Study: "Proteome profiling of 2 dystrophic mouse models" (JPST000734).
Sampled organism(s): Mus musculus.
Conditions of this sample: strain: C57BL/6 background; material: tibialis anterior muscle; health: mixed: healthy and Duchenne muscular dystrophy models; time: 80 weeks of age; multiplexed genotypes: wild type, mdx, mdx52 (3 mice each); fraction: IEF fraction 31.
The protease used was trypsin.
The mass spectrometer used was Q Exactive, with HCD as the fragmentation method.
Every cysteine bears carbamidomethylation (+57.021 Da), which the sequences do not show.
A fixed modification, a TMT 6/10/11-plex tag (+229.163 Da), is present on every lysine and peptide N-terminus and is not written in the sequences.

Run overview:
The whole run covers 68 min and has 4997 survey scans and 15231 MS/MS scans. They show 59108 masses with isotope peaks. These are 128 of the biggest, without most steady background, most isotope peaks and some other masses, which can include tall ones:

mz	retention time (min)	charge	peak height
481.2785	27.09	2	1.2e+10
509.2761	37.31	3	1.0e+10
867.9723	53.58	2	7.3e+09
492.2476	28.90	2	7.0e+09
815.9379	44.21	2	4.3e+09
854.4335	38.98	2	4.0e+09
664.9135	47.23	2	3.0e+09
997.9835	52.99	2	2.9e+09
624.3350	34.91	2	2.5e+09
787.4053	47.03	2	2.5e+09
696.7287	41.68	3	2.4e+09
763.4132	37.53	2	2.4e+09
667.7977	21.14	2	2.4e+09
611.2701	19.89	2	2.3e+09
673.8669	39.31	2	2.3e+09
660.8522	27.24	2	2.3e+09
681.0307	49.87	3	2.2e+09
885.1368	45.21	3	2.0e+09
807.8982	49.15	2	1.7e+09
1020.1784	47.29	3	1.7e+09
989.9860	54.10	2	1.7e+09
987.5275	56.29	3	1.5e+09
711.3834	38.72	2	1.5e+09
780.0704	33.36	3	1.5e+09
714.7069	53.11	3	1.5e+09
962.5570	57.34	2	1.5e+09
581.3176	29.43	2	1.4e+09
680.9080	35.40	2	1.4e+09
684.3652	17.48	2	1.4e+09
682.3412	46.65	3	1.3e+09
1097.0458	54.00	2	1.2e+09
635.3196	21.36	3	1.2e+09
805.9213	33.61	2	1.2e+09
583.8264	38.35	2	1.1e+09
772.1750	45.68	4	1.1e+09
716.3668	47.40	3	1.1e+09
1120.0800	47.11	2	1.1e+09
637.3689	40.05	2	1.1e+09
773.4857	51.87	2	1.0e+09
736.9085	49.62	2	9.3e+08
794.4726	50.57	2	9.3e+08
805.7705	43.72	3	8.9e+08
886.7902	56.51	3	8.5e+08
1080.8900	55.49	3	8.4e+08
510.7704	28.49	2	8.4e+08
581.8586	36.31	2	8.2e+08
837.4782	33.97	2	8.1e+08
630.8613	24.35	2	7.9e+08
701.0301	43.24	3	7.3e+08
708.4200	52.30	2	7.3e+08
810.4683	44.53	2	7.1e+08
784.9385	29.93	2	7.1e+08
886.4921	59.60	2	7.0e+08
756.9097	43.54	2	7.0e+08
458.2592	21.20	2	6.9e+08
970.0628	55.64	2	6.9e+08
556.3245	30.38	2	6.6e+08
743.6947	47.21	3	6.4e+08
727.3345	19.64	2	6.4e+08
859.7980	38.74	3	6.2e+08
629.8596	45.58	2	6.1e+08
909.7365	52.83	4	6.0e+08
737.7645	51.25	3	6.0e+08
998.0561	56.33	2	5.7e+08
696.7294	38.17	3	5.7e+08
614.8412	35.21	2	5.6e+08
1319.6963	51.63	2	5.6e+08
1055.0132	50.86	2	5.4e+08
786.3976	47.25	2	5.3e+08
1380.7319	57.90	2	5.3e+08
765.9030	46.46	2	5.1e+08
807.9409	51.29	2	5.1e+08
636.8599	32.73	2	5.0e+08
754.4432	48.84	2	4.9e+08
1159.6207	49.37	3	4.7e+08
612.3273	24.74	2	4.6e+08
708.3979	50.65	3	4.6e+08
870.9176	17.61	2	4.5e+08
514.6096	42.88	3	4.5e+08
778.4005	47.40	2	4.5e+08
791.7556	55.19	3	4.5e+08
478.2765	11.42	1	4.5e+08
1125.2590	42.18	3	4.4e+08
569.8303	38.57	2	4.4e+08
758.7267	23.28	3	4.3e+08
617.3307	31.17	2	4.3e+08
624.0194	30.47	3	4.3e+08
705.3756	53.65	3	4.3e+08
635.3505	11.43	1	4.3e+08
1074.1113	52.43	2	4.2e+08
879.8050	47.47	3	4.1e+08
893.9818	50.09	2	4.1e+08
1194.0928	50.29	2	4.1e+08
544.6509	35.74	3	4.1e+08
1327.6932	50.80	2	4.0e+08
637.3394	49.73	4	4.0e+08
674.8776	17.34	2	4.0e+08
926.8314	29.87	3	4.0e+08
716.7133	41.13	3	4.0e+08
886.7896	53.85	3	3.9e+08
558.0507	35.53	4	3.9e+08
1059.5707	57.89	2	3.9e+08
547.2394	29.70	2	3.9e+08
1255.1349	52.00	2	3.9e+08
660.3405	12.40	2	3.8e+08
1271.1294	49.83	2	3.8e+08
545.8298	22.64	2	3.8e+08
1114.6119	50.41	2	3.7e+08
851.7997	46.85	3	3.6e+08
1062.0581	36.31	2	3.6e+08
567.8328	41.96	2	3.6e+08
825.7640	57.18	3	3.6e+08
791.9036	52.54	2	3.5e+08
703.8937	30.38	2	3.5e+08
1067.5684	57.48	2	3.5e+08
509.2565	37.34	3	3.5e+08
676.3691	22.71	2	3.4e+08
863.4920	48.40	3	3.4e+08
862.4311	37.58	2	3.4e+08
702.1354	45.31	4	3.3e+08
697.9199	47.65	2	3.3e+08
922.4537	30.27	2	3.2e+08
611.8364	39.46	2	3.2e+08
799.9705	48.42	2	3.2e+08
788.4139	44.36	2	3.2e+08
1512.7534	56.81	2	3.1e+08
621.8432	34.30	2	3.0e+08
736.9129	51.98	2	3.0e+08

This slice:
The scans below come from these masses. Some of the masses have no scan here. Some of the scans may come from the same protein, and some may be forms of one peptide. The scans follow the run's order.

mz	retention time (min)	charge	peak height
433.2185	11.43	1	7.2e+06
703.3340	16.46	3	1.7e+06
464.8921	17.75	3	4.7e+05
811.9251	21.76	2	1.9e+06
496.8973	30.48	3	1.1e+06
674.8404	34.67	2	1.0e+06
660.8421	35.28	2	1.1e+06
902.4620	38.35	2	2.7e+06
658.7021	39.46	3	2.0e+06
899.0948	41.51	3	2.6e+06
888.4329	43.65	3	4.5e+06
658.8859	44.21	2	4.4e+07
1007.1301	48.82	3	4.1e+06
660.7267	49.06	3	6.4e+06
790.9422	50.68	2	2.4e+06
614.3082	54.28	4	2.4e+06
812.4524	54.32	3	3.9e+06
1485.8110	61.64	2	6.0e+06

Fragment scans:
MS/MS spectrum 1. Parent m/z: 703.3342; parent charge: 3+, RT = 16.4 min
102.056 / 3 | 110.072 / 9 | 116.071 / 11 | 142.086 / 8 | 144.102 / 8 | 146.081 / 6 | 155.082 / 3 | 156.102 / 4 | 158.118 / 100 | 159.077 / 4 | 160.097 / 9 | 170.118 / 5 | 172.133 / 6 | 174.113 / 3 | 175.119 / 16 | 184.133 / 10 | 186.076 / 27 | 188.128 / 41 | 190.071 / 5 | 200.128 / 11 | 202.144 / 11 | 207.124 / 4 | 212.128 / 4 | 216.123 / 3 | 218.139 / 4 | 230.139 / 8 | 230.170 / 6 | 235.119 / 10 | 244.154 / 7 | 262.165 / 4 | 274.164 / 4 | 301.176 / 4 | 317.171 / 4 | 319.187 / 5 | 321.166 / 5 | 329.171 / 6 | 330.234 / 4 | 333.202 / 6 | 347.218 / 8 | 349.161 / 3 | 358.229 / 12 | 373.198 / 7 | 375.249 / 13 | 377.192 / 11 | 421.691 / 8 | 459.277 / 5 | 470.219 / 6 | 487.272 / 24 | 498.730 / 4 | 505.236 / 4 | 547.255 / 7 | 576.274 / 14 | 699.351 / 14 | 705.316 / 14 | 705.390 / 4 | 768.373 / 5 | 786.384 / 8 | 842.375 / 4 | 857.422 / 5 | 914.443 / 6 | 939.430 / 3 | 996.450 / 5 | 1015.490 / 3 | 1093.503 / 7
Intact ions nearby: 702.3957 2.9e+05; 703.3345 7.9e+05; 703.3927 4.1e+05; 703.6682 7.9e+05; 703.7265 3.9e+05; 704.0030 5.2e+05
Peak identities: 175.119 -> y1, 505.236 -> y4, 576.274 -> y5, 705.316 -> y6, 842.375 -> y7, 421.691 -> y7^2, 939.430 -> y8, 470.219 -> y8^2, 996.450 -> y9, 498.730 -> y9^2, 1093.503 -> y10, 547.255 -> y10^2, 358.229 -> b1, 487.272 -> b2, 699.351 -> b4, 786.384 -> b5, 857.422 -> b6, 914.443 -> b7, 1015.490 -> b8, 768.373 -> b5-H2O, 330.234 -> a1, 459.277 -> a2, 102.056 -> imm. E, 110.072 -> imm. H, 230.170 -> intact tag
Best candidate: QEPDSAGTPGPHEASQDR 0.99
From: Zinc finger protein castor homolog 1 (Casz1, Q9CWL2)

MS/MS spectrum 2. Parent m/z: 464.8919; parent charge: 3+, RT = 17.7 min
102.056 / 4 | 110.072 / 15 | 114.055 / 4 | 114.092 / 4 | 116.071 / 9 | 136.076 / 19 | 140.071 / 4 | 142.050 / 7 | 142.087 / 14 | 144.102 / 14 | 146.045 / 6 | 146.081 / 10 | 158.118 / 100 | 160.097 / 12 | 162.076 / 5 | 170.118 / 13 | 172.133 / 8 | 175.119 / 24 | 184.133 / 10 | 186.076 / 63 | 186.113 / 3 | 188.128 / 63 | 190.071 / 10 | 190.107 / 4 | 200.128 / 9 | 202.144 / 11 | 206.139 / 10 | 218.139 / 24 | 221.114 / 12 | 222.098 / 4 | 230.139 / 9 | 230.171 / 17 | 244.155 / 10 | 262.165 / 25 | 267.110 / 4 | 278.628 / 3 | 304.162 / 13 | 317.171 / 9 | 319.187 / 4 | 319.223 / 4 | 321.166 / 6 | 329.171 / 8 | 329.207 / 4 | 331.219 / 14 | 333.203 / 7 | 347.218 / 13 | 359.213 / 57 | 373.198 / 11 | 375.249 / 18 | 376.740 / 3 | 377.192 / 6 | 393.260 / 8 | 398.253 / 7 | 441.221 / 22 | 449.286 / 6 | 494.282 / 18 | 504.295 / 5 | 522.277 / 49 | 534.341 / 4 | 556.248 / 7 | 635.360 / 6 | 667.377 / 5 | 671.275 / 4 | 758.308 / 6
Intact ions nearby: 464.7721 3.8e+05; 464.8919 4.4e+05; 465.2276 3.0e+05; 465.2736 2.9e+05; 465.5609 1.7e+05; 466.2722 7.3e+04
Peak identities: 175.119 -> y1, 304.162 -> y2, 441.221 -> y3, 221.114 -> y3^2, 556.248 -> y4, 278.628 -> y4^2, 671.275 -> y5, 758.308 -> y6, 359.213 -> b1, 522.277 -> b2, 635.360 -> b3, 331.219 -> a1, 494.282 -> a2, 102.056 -> imm. E, 110.072 -> imm. H, 136.076 -> imm. Y, 230.171 -> intact tag
Best candidate: EYISDDHER 0.99
From: E3 ubiquitin-protein ligase UBR1 (Ubr1, O70481)

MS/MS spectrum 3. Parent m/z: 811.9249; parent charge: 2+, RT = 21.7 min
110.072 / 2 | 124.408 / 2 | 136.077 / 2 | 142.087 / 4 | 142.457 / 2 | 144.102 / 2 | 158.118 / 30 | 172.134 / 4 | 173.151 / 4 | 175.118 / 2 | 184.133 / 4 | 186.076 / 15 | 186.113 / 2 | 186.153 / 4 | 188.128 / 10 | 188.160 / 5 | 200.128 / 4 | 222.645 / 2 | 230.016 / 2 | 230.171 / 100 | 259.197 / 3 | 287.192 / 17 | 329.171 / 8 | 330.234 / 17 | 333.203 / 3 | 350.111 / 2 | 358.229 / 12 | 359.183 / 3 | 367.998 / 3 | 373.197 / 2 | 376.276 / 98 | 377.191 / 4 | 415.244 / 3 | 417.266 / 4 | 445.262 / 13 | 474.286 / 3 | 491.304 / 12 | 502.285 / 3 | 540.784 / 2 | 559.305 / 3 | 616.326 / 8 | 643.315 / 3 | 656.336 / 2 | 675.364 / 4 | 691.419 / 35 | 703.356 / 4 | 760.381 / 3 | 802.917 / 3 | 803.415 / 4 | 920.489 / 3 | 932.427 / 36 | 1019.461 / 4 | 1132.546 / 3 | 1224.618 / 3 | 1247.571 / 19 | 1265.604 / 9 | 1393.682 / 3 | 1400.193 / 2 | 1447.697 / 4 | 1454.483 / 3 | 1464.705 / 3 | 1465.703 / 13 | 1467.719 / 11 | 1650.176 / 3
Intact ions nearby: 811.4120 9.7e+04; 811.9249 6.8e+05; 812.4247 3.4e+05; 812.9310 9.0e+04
Peak identities: 376.276 -> y1, 491.304 -> y2, 691.419 -> y4, 920.489 -> y7, 287.192 -> b1, 358.229 -> b2, 445.262 -> b3, 502.285 -> b4, 559.305 -> b5, 616.326 -> b6, 703.356 -> b7, 760.381 -> b8, 932.427 -> b10, 1019.461 -> b11, 1132.546 -> b12, 1247.571 -> b13, 259.197 -> a1, 330.234 -> a2, 417.266 -> a3, 474.286 -> a4, 675.364 -> a7, 802.917 -> precursor-H2O^2, 803.415 -> precursor-NH3^2, 230.171 -> intact tag
Best candidate: GASGGGSGGDSLDK 0.99
From: 4'-phosphopantetheine phosphatase (Pank4, Q80YV4)

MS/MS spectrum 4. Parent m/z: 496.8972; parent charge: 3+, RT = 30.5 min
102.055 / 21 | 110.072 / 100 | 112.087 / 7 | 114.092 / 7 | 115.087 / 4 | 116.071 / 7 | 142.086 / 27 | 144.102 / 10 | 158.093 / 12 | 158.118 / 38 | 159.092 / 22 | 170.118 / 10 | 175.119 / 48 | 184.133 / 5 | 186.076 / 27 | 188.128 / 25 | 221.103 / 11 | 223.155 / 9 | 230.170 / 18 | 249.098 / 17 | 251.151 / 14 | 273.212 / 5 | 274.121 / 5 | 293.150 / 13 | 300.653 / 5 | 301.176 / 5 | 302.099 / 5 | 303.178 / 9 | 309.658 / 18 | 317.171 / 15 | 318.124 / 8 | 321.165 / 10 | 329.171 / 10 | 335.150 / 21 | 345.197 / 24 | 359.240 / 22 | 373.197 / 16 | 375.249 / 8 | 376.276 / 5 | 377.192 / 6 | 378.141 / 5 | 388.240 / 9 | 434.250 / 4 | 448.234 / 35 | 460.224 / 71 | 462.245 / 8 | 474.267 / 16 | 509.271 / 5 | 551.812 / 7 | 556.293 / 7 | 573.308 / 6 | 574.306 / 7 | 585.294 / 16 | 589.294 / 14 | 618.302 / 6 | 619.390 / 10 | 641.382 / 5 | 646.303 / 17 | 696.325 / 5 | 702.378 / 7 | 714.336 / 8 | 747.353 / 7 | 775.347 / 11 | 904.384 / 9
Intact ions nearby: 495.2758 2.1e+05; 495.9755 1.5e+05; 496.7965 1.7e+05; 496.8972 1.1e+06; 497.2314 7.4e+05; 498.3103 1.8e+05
Peak identities: 175.119 -> y1, 335.150 -> y2, 448.234 -> y3, 585.294 -> y4, 293.150 -> y4^2, 714.336 -> y5, 345.197 -> b1, 460.224 -> b2, 646.303 -> b3, 775.347 -> b4, 904.384 -> b5, 158.093 -> y1-NH3, 318.124 -> y2-NH3, 696.325 -> y5-H2O, 747.353 -> a4, 223.155 -> internal-HL-CO, 251.151 -> internal-HL, 274.121 -> internal-LC, 102.055 -> imm. E, 110.072 -> imm. H, 112.087 -> imm. R-NH3, 159.092 -> imm. W, 230.170 -> intact tag
Best candidate: DDWEEHLCR 0.99
From: ATP-dependent 6-phosphofructokinase, muscle type (Pfkm, P47857)

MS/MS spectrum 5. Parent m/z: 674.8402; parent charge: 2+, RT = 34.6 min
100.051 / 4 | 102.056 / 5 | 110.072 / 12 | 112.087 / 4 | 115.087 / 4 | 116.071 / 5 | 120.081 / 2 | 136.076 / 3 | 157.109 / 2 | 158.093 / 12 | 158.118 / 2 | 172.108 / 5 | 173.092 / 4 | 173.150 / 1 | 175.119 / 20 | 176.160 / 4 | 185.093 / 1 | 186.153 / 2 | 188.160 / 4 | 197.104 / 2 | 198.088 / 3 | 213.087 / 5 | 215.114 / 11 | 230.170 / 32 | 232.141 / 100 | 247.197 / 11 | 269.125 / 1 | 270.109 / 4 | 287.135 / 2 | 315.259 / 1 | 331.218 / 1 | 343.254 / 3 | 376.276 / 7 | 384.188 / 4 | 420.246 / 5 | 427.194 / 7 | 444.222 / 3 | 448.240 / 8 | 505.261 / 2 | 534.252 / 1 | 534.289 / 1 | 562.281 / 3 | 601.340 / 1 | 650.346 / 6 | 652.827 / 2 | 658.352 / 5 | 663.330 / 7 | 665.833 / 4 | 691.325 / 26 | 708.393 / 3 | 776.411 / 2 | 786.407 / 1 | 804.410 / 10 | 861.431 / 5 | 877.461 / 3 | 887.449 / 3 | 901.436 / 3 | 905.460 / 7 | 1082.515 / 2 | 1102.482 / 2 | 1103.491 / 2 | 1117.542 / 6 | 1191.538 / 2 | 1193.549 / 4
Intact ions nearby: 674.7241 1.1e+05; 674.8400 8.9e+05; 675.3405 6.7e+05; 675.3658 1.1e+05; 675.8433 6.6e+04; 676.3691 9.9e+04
Peak identities: 175.119 -> y1, 232.141 -> y2, 444.222 -> y4, 658.352 -> y6, 901.436 -> y9, 448.240 -> b1, 505.261 -> b2, 562.281 -> b3, 691.325 -> b4, 804.410 -> b5, 905.460 -> b6, 1117.542 -> b8, 157.109 -> y1-H2O, 158.093 -> y1-NH3, 215.114 -> y2-NH3, 427.194 -> y4-NH3, 887.449 -> b6-H2O, 420.246 -> a1, 534.289 -> a3, 663.330 -> a4, 776.411 -> a5, 877.461 -> a6, 665.833 -> precursor-H2O^2, 185.093 -> internal-PD-CO, 213.087 -> internal-PD, 270.109 -> internal-PDG, 102.056 -> imm. E, 112.087 -> imm. R-NH3, 230.170 -> intact tag
Best candidate: W(+31.99)GGELTPDGR 0.90
From: Inositol hexakisphosphate and diphosphoinositol-pentakisphosphate kinase 1 (Ppip5k1, A2ARP1)

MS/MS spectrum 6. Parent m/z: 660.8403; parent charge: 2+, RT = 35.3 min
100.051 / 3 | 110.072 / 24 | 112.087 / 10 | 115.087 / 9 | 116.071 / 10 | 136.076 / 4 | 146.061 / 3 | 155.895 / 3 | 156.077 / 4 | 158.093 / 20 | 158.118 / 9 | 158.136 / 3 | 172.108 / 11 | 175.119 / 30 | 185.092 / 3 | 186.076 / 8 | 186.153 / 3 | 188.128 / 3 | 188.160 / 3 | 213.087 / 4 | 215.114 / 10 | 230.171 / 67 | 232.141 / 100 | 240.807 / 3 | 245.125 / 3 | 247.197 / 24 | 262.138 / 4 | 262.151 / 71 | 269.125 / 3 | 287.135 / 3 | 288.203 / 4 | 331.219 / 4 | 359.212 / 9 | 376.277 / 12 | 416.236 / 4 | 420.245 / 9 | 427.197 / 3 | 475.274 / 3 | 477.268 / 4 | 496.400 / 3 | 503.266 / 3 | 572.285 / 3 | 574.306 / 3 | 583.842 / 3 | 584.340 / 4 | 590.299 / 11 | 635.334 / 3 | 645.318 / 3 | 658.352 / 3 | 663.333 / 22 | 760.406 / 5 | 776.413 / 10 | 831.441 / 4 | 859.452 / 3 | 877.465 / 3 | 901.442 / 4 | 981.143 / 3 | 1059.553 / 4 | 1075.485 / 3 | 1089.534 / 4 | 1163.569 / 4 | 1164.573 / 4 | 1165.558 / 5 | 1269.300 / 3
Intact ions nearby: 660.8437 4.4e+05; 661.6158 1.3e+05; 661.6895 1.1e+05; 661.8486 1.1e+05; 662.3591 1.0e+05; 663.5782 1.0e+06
Against scan 5, this peptide measures about 28.00 Da lighter. The peaks in common include scan 5's y1, y2, y6 and y9. Moved by the same mass: scan 5's b1 to 420.245, b2 to 477.268, b4 to 663.333, b5 to 776.413, b6 to 877.465.
Peak identities: 175.119 -> y1, 232.141 -> y2, 658.352 -> y6, 901.442 -> y9, 420.245 -> b1, 477.268 -> b2, 663.333 -> b4, 776.413 -> b5, 877.465 -> b6, 1089.534 -> b8, 158.093 -> y1-NH3, 215.114 -> y2-NH3, 427.197 -> y4-NH3, 645.318 -> b4-H2O, 859.452 -> b6-H2O, 635.334 -> a4, 112.087 -> imm. R-NH3, 230.171 -> intact tag
Best candidate: W(+3.99)GGELTPDGR 0.90
From: Inositol hexakisphosphate and diphosphoinositol-pentakisphosphate kinase 1 (Ppip5k1, A2ARP1)

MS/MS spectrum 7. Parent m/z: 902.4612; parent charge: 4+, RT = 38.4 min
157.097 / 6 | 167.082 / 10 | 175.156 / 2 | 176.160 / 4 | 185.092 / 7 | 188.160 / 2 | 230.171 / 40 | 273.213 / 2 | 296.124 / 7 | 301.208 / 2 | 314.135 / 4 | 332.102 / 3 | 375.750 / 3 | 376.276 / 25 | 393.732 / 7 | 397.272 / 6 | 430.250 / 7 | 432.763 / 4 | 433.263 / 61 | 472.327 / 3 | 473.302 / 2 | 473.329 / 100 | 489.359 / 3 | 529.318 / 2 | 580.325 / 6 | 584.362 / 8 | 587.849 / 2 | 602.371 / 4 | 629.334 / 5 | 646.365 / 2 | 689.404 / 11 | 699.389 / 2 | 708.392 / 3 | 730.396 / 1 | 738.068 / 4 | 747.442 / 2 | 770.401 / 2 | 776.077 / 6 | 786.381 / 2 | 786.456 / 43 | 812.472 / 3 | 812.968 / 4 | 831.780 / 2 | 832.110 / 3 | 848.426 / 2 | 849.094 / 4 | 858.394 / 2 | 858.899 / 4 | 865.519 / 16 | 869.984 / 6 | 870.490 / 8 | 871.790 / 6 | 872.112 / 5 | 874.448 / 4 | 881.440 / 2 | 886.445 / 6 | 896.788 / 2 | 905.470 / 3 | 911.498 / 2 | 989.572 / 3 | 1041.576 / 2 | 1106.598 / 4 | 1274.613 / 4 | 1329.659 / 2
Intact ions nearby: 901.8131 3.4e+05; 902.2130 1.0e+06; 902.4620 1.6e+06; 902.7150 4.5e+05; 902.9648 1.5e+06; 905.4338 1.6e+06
Peak identities: 376.276 -> y1, 473.329 -> y2, 602.371 -> y3, 689.404 -> y4, 786.456 -> y5, 393.732 -> y5^2, 375.750 -> b2^2, 865.519 -> b3, 433.263 -> b3^2, 812.472 -> b8^2, 869.984 -> b9^2, 580.325 -> b9^3, 629.334 -> b10^3, 584.362 -> y3-H2O, 157.097 -> internal-PS-CO, 167.082 -> internal-PS-H2O, 185.092 -> internal-PS, 296.124 -> internal-PSE-H2O, 314.135 -> internal-PSE, 230.171 -> intact tag, 812.968 -> b8^2 13C, 870.490 -> b9^2 13C
Best candidate: YKDSAQKDDM(+15.99)IFEDCGN(+0.98)VPSEPK 0.55; YKDSAQKDDM(+15.99)IFEDCGNVPSEPK at M+1 0.20
Deamidation and a 13C precursor both add about 1 Da.
From: Sodium/potassium-transporting ATPase subunit beta-1 (Atp1b1, P14094), if the peptide is right

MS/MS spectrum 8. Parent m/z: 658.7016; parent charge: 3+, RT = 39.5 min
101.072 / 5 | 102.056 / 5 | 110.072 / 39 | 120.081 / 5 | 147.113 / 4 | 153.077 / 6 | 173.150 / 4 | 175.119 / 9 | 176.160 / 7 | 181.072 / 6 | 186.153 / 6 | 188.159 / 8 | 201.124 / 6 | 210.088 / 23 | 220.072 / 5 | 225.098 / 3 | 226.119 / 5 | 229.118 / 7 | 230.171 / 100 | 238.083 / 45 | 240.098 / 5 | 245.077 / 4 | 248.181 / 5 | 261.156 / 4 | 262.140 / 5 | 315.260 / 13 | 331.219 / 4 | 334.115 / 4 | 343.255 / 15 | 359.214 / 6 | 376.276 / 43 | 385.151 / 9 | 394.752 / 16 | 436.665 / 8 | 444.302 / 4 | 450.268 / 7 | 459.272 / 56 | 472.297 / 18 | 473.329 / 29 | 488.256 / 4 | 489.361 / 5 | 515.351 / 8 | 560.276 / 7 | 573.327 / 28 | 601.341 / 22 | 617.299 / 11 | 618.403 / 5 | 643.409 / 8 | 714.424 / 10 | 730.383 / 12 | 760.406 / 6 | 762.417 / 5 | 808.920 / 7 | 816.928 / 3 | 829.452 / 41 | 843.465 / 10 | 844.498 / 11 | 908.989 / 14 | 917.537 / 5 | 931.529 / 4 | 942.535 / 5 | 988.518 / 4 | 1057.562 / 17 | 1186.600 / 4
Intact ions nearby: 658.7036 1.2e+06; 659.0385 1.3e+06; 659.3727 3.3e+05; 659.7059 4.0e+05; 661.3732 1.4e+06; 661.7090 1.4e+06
Peak identities: 376.276 -> y1, 394.752 -> y4^2, 917.537 -> y5, 459.272 -> y5^2, 573.327 -> y7^2, 343.255 -> b1, 472.297 -> b2, 601.341 -> b3, 714.424 -> b4, 829.452 -> b5, 942.535 -> b6, 1057.562 -> b7, 1186.600 -> b8, 515.351 -> y2-NH3, 643.409 -> y3-NH3, 450.268 -> y5-H2O^2, 315.260 -> a1, 444.302 -> a2, 101.072 -> imm. Q, 102.056 -> imm. E, 230.171 -> intact tag
Best candidate: LEELDLDEQQRK 0.99
From: Dual specificity mitogen-activated protein kinase kinase 2 (Map2k2, Q63932)

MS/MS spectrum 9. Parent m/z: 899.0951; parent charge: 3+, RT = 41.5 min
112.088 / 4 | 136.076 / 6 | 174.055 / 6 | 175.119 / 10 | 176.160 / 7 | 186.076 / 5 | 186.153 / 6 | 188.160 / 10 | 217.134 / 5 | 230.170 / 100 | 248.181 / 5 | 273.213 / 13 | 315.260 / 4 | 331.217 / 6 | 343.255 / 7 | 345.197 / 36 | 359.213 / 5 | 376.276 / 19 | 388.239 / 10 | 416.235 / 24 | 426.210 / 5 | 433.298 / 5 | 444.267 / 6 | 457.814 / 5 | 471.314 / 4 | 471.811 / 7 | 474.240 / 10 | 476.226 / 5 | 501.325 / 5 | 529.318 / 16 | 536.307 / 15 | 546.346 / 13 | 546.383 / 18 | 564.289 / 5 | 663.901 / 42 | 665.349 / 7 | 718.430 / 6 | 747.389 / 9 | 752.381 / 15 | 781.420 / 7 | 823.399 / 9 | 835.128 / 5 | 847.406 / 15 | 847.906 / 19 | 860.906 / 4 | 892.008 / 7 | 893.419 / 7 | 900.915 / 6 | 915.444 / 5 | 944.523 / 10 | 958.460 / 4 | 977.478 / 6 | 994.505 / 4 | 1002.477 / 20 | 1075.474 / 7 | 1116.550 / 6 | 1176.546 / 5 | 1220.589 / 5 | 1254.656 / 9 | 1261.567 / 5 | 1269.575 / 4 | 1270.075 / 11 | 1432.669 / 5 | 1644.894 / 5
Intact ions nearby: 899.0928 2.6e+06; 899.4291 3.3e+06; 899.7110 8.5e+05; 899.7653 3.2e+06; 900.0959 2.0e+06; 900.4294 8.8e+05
Peak identities: 376.276 -> y1, 536.307 -> y2, 665.349 -> y3, 752.381 -> y4, 915.444 -> y5, 1002.477 -> y6, 345.197 -> b1, 416.235 -> b2, 529.318 -> b3, 747.389 -> b4, 977.478 -> b6, 847.406 -> b12^2, 1075.474 -> y15-NH3^2, 1116.550 -> b7-NH3, 388.239 -> a2, 501.325 -> a3, 893.419 -> precursor-NH3^3, 112.088 -> imm. R-NH3, 136.076 -> imm. Y, 230.170 -> intact tag, 847.906 -> b12^2 13C
Best candidate: DAIW(+31.99)TERPFNSDSYSECK 0.90
From: ABI family member 3 binding protein (Abi3bp, A0A338P6S8)

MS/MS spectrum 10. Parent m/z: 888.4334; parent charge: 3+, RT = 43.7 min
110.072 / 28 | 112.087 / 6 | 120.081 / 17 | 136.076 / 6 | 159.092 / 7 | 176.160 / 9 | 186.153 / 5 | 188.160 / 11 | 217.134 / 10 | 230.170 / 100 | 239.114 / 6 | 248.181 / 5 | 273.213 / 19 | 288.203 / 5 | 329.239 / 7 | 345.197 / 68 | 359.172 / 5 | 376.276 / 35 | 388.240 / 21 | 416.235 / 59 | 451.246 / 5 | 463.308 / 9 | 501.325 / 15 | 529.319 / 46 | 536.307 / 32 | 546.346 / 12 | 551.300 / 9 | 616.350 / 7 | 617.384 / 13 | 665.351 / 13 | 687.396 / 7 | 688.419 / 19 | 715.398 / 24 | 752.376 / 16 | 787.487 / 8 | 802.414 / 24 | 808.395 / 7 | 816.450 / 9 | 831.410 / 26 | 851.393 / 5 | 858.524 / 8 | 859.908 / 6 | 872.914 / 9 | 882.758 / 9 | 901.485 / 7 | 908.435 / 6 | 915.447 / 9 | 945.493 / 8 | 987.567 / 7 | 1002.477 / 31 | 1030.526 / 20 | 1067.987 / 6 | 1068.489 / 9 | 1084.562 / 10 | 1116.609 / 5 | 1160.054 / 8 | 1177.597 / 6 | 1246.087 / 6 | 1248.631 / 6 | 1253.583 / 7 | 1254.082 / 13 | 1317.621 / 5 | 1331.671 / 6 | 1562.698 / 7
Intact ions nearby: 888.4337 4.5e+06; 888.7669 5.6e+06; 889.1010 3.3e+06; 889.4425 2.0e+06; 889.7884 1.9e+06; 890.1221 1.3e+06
Against scan 9, the neutral mass is about 31.99 Da lighter. Recurring here: that scan's b2, b3, y1, y2, y3, y4, y5 and y6. Moved by the same mass, divided by the ion's charge: scan 9's b4 to 715.398, b6 to 945.493, b12^2 to 831.410.
Peak identities: 376.276 -> y1, 536.307 -> y2, 665.351 -> y3, 752.376 -> y4, 915.447 -> y5, 1002.477 -> y6, 1562.698 -> y11, 859.908 -> y12^2, 1067.987 -> y15^2, 1160.054 -> y17^2, 345.197 -> b1, 416.235 -> b2, 529.319 -> b3, 715.398 -> b4, 816.450 -> b5, 945.493 -> b6, 551.300 -> b7^2, 831.410 -> b12^2, 851.393 -> y12-NH3^2, 1084.562 -> b7-NH3, 388.240 -> a2, 501.325 -> a3, 882.758 -> precursor-NH3^3, 359.172 -> internal-PFN, 112.087 -> imm. R-NH3, 120.081 -> imm. F, 136.076 -> imm. Y, 159.092 -> imm. W, 230.170 -> intact tag, 1068.489 -> y15^2 13C
Best candidate: DAIWTERPFNSDSYSECK 0.99
From: ABI family member 3 binding protein (Abi3bp, A0A338P6S8)

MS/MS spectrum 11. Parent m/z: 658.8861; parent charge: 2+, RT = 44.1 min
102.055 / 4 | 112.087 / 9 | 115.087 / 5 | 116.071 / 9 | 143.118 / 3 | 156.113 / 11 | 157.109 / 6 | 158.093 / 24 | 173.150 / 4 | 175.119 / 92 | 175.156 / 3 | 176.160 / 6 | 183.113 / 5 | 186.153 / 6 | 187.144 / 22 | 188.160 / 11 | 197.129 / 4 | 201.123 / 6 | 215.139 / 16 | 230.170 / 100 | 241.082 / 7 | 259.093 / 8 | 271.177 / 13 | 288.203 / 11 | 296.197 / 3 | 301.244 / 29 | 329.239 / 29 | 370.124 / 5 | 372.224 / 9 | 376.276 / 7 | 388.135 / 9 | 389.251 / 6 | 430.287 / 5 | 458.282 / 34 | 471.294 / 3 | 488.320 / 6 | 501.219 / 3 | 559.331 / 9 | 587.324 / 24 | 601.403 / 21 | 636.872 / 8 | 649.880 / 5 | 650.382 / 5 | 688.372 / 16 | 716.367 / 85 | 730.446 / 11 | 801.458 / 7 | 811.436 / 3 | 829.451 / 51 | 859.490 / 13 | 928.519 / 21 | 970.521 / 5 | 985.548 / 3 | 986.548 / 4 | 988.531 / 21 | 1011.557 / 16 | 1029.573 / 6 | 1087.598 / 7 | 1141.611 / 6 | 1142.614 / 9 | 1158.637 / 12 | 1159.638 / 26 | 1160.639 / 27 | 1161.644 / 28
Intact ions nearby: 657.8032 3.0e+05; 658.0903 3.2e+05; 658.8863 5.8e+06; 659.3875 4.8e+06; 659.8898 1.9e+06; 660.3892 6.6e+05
Peak identities: 175.119 -> y1, 288.203 -> y2, 389.251 -> y3, 488.320 -> y4, 601.403 -> y5, 730.446 -> y6, 859.490 -> y7, 988.531 -> y8, 329.239 -> b1, 458.282 -> b2, 587.324 -> b3, 716.367 -> b4, 829.451 -> b5, 928.519 -> b6, 1029.573 -> b7, 157.109 -> y1-H2O, 158.093 -> y1-NH3, 271.177 -> y2-NH3, 372.224 -> y3-NH3, 471.294 -> y4-NH3, 970.521 -> y8-H2O, 811.436 -> b5-H2O, 1011.557 -> b7-H2O, 301.244 -> a1, 430.287 -> a2, 559.331 -> a3, 688.372 -> a4, 801.458 -> a5, 649.880 -> precursor-H2O^2, 183.113 -> internal-VT-H2O, 187.144 -> internal-TL-CO, 197.129 -> internal-TL-H2O, 201.123 -> internal-VT, 215.139 -> internal-TL, 241.082 -> internal-EE-H2O, 259.093 -> internal-EE, 370.124 -> internal-EEE-H2O, 388.135 -> internal-EEE, 501.219 -> internal-EEEI, 102.055 -> imm. E, 112.087 -> imm. R-NH3, 230.170 -> intact tag, 650.382 -> precursor-H2O^2 13C
Best candidate: VEEEIVTLR 0.99
From: Tumor protein D54 (Tpd52l2, Q9CYZ2)

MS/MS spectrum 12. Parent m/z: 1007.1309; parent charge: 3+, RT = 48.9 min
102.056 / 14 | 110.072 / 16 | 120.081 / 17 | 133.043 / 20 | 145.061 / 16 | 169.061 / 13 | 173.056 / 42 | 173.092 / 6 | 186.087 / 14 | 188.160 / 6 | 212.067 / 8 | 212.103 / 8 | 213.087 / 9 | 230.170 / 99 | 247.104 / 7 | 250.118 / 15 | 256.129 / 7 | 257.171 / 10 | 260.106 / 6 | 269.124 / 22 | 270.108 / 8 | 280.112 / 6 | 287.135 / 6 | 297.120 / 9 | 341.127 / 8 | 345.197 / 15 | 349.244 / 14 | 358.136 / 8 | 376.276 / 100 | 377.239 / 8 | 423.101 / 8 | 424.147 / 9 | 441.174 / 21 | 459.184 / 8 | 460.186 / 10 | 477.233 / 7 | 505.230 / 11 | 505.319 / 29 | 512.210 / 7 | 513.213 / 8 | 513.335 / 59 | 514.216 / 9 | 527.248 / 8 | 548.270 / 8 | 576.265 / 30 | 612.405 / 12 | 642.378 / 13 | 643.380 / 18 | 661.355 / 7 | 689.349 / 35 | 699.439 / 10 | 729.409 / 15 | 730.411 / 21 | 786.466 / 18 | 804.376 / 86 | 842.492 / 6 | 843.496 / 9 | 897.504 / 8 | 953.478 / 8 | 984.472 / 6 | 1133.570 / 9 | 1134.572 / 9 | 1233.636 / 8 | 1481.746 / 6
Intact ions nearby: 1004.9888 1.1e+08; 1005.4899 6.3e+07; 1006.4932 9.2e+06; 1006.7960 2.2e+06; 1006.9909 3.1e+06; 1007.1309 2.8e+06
Peak identities: 376.276 -> y1, 513.335 -> y2, 257.171 -> y2^2, 612.405 -> y3, 699.439 -> y4, 786.466 -> y5, 345.197 -> b1, 505.230 -> b2, 576.265 -> b3, 689.349 -> b4, 804.376 -> b5, 897.504 -> y6-NH3, 984.472 -> b7-H2O, 477.233 -> a2, 548.270 -> a3, 661.355 -> a4, 213.087 -> internal-DP, 260.106 -> internal-CV, 423.101 -> internal-CM(+15.99)D, 460.186 -> internal-CAID, 110.072 -> imm. H, 120.081 -> imm. F, 133.043 -> imm. C(cam), 230.170 -> intact tag
Best candidate: DCAIDPTCVLCM(+15.99)DCFQSSVHK at M+2 0.95
From: E3 ubiquitin-protein ligase UBR1 (Ubr1, O70481)

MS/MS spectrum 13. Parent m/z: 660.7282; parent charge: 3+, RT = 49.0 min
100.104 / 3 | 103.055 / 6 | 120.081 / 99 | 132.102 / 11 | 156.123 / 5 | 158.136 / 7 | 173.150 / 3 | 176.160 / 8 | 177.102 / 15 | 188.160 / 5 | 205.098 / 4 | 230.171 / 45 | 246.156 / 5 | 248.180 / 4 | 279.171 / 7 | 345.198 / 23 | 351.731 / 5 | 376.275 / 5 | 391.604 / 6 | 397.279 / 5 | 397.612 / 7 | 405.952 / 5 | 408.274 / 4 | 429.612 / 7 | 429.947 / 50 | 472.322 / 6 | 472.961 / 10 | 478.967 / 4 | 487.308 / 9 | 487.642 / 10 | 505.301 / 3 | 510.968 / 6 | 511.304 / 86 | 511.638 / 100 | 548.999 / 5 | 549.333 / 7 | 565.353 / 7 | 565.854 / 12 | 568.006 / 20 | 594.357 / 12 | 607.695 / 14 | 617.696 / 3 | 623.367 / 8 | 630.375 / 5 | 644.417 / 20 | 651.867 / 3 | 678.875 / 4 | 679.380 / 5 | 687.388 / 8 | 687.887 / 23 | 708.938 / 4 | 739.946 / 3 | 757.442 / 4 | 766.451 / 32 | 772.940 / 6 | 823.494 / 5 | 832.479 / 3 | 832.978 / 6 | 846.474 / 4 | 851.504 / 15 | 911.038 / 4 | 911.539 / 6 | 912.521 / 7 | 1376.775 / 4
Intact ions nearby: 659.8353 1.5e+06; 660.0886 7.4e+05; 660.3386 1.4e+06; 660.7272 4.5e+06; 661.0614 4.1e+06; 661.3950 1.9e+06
Peak identities: 132.102 -> y1, 279.171 -> y2, 345.198 -> b1, 351.731 -> b2^2, 408.274 -> b3^2, 644.417 -> b5^2, 708.938 -> b6^2, 766.451 -> b7^2, 851.504 -> b9^2, 757.442 -> b7-H2O^2, 120.081 -> imm. F, 230.171 -> intact tag
Best candidate: DKLKDEDLGFL 0.99
From: Complement factor B (Cfb, P04186)

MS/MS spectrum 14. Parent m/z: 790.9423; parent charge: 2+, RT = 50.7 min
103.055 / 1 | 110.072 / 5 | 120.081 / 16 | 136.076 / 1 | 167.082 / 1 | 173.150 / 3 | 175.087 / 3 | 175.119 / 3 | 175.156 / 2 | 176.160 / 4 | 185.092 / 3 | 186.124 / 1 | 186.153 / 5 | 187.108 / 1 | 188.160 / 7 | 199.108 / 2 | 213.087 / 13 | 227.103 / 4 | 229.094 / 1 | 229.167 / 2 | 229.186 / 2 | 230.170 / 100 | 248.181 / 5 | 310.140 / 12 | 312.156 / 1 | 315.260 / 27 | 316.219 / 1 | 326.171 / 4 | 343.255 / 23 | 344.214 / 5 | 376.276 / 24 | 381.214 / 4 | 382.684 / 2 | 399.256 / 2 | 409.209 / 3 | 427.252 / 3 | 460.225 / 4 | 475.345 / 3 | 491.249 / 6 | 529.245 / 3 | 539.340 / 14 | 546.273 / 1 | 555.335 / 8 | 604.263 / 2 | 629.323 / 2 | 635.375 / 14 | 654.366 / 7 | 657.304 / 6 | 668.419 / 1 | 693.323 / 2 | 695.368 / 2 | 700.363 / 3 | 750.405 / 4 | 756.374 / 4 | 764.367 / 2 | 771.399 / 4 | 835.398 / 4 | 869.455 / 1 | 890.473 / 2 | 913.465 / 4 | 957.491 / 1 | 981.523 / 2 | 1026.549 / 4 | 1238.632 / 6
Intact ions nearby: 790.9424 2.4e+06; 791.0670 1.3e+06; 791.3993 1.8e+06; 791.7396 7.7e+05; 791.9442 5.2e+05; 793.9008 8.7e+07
Peak identities: 376.276 -> y1, 475.345 -> y2, 635.375 -> y3, 750.405 -> y4, 913.465 -> y5, 1026.549 -> y6, 1238.632 -> y8, 343.255 -> b1, 555.335 -> b3, 668.419 -> b4, 315.260 -> a1, 326.171 -> internal-PDI, 604.263 -> internal-PDIYD, 136.076 -> imm. Y, 230.170 -> intact tag
Best candidate: IPDIYDCVK 0.99
From: Inositol hexakisphosphate and diphosphoinositol-pentakisphosphate kinase 1 (Ppip5k1, A2ARP1)

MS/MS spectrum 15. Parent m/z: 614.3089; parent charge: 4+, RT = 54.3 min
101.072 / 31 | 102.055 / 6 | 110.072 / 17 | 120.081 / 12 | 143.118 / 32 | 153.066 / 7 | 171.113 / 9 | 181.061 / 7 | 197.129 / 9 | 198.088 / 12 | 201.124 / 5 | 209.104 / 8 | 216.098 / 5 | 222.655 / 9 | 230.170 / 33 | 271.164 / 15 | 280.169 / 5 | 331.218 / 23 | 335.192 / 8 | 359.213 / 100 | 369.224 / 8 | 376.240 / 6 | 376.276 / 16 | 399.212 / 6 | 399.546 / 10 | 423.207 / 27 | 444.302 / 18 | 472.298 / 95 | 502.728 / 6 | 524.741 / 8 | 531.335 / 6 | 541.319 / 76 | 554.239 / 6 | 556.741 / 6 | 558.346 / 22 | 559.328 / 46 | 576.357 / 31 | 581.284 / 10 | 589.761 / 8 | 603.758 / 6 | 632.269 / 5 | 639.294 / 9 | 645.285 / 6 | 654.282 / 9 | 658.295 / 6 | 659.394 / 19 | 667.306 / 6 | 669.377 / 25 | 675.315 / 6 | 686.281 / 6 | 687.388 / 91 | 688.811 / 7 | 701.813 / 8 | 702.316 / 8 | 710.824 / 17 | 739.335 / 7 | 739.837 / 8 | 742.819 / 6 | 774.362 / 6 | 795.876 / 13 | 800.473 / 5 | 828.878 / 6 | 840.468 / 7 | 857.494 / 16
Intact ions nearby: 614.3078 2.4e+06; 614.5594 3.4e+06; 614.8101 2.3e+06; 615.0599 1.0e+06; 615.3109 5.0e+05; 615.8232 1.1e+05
Peak identities: 742.819 -> y14^2, 359.213 -> b1, 472.298 -> b2, 559.328 -> b3, 687.388 -> b4, 800.473 -> b5, 857.494 -> b6, 710.824 -> y14-CH4SO^2, 541.319 -> b3-H2O, 669.377 -> b4-H2O, 840.468 -> b6-NH3, 331.218 -> a1, 444.302 -> a2, 531.335 -> a3, 659.394 -> a4, 143.118 -> internal-LG-CO, 171.113 -> internal-LG, 198.088 -> internal-SQ-H2O, 201.124 -> internal-IS, 209.104 -> internal-HA, 216.098 -> internal-SQ, 101.072 -> imm. Q, 102.055 -> imm. E, 110.072 -> imm. H, 230.170 -> intact tag
Best candidate: EISQLGISGDITLTSANHAM(+15.99)I with a calcium ion in place of two protons (+37.947 Da); the site is not settled 0.40
From: Galectin-3 (Lgals3, P16110), if the peptide is right

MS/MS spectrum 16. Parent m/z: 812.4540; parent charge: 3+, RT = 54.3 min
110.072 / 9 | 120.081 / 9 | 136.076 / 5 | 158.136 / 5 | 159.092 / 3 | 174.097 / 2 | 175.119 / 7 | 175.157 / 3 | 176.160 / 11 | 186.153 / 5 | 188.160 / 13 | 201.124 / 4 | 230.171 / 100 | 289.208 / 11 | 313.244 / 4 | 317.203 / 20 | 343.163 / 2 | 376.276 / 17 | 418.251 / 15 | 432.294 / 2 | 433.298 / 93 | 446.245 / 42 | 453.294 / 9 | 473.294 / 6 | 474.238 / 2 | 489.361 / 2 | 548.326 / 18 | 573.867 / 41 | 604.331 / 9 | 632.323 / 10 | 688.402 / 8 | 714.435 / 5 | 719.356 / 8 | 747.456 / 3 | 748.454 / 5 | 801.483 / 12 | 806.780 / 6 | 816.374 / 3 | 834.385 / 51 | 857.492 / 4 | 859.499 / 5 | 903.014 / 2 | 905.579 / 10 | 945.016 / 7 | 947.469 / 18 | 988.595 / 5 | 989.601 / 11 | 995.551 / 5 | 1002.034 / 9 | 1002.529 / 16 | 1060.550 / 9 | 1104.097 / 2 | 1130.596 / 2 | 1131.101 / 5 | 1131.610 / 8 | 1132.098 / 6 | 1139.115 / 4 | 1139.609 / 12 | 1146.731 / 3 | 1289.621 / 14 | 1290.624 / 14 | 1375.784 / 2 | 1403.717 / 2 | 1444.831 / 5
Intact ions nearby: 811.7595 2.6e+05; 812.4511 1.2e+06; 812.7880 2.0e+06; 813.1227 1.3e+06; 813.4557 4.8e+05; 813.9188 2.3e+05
Peak identities: 376.276 -> y1, 433.298 -> y2, 548.326 -> y3, 905.579 -> y4, 453.294 -> y4^2, 1146.731 -> y6, 573.867 -> y6^2, 1375.784 -> y8, 688.402 -> y8^2, 801.483 -> y10^2, 995.551 -> y13^2, 317.203 -> b1, 446.245 -> b2, 632.323 -> b3, 719.356 -> b4, 834.385 -> b5, 947.469 -> b6, 1060.550 -> b7, 1289.621 -> b9, 1002.034 -> b13^2, 816.374 -> b5-H2O, 289.208 -> a1, 418.251 -> a2, 604.331 -> a3, 806.780 -> precursor-NH3^3, 343.163 -> internal-LND, 473.294 -> internal-KD, 714.435 -> internal-DLQK, 159.092 -> imm. W, 230.171 -> intact tag, 1002.529 -> b13^2 13C, 1290.624 -> b9 13C
Best candidate: SEWSDLLNDLQKDGK 0.99
From: ATP-dependent 6-phosphofructokinase, muscle type (Pfkm, P47857)

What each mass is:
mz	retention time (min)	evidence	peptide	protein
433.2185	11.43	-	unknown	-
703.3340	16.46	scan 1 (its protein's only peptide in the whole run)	QEPDSAGTPGPHEASQDR	Casz1 (rests on one peptide)
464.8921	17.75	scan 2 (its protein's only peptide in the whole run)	EYISDDHER	Ubr1 (rests on one peptide)
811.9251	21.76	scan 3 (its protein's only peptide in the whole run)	GASGGGSGGDSLDK	Pank4 (rests on one peptide)
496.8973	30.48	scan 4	DDWEEHLCR	Pfkm
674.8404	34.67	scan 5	W(+31.99)GGELTPDGR	Ppip5k1
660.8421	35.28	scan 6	W(+3.99)GGELTPDGR	Ppip5k1
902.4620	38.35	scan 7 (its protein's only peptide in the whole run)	YKDSAQKDDM(+15.99)IFEDCGN(+0.98)VPSEPK (uncertain)	Atp1b1, if the peptide is right (rests on one peptide)
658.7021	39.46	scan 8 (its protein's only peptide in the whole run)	LEELDLDEQQRK	Map2k2 (rests on one peptide)
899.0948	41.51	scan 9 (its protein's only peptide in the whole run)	DAIW(+31.99)TERPFNSDSYSECK	Abi3bp (rests on one peptide)
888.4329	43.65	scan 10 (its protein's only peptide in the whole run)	DAIWTERPFNSDSYSECK	Abi3bp (rests on one peptide)
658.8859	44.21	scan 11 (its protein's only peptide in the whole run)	VEEEIVTLR	Tpd52l2 (rests on one peptide)
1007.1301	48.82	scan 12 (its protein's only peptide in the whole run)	DCAIDPTCVLCM(+15.99)DCFQSSVHK at M+2	Ubr1 (rests on one peptide)
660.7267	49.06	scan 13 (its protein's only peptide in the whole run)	DKLKDEDLGFL	Cfb (rests on one peptide)
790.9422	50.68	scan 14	IPDIYDCVK	Ppip5k1
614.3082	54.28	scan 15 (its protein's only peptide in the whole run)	EISQLGISGDITLTSANHAM(+15.99)I with a calcium ion in place of two protons (+37.947 Da) (unlocalised) (only a guess)	Lgals3, if the peptide is right (rests on one peptide)
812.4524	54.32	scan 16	SEWSDLLNDLQKDGK	Pfkm
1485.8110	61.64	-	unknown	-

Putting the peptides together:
- Scans 2 and 12: 2 peptides of E3 ubiquitin-protein ligase UBR1 (Ubr1, O70481). These scans cover residues 114-134 and 402-410 of its 1757 residues.
- Scans 4 and 16: 2 peptides of ATP-dependent 6-phosphofructokinase, muscle type (Pfkm, P47857). These scans cover residues 130-144 and 237-245 of its 780 residues.
- Scans 5, 6 and 14: 2 peptides of Inositol hexakisphosphate and diphosphoinositol-pentakisphosphate kinase 1 (Ppip5k1, A2ARP1). These scans cover residues 523-532 and 735-743 of its 1436 residues.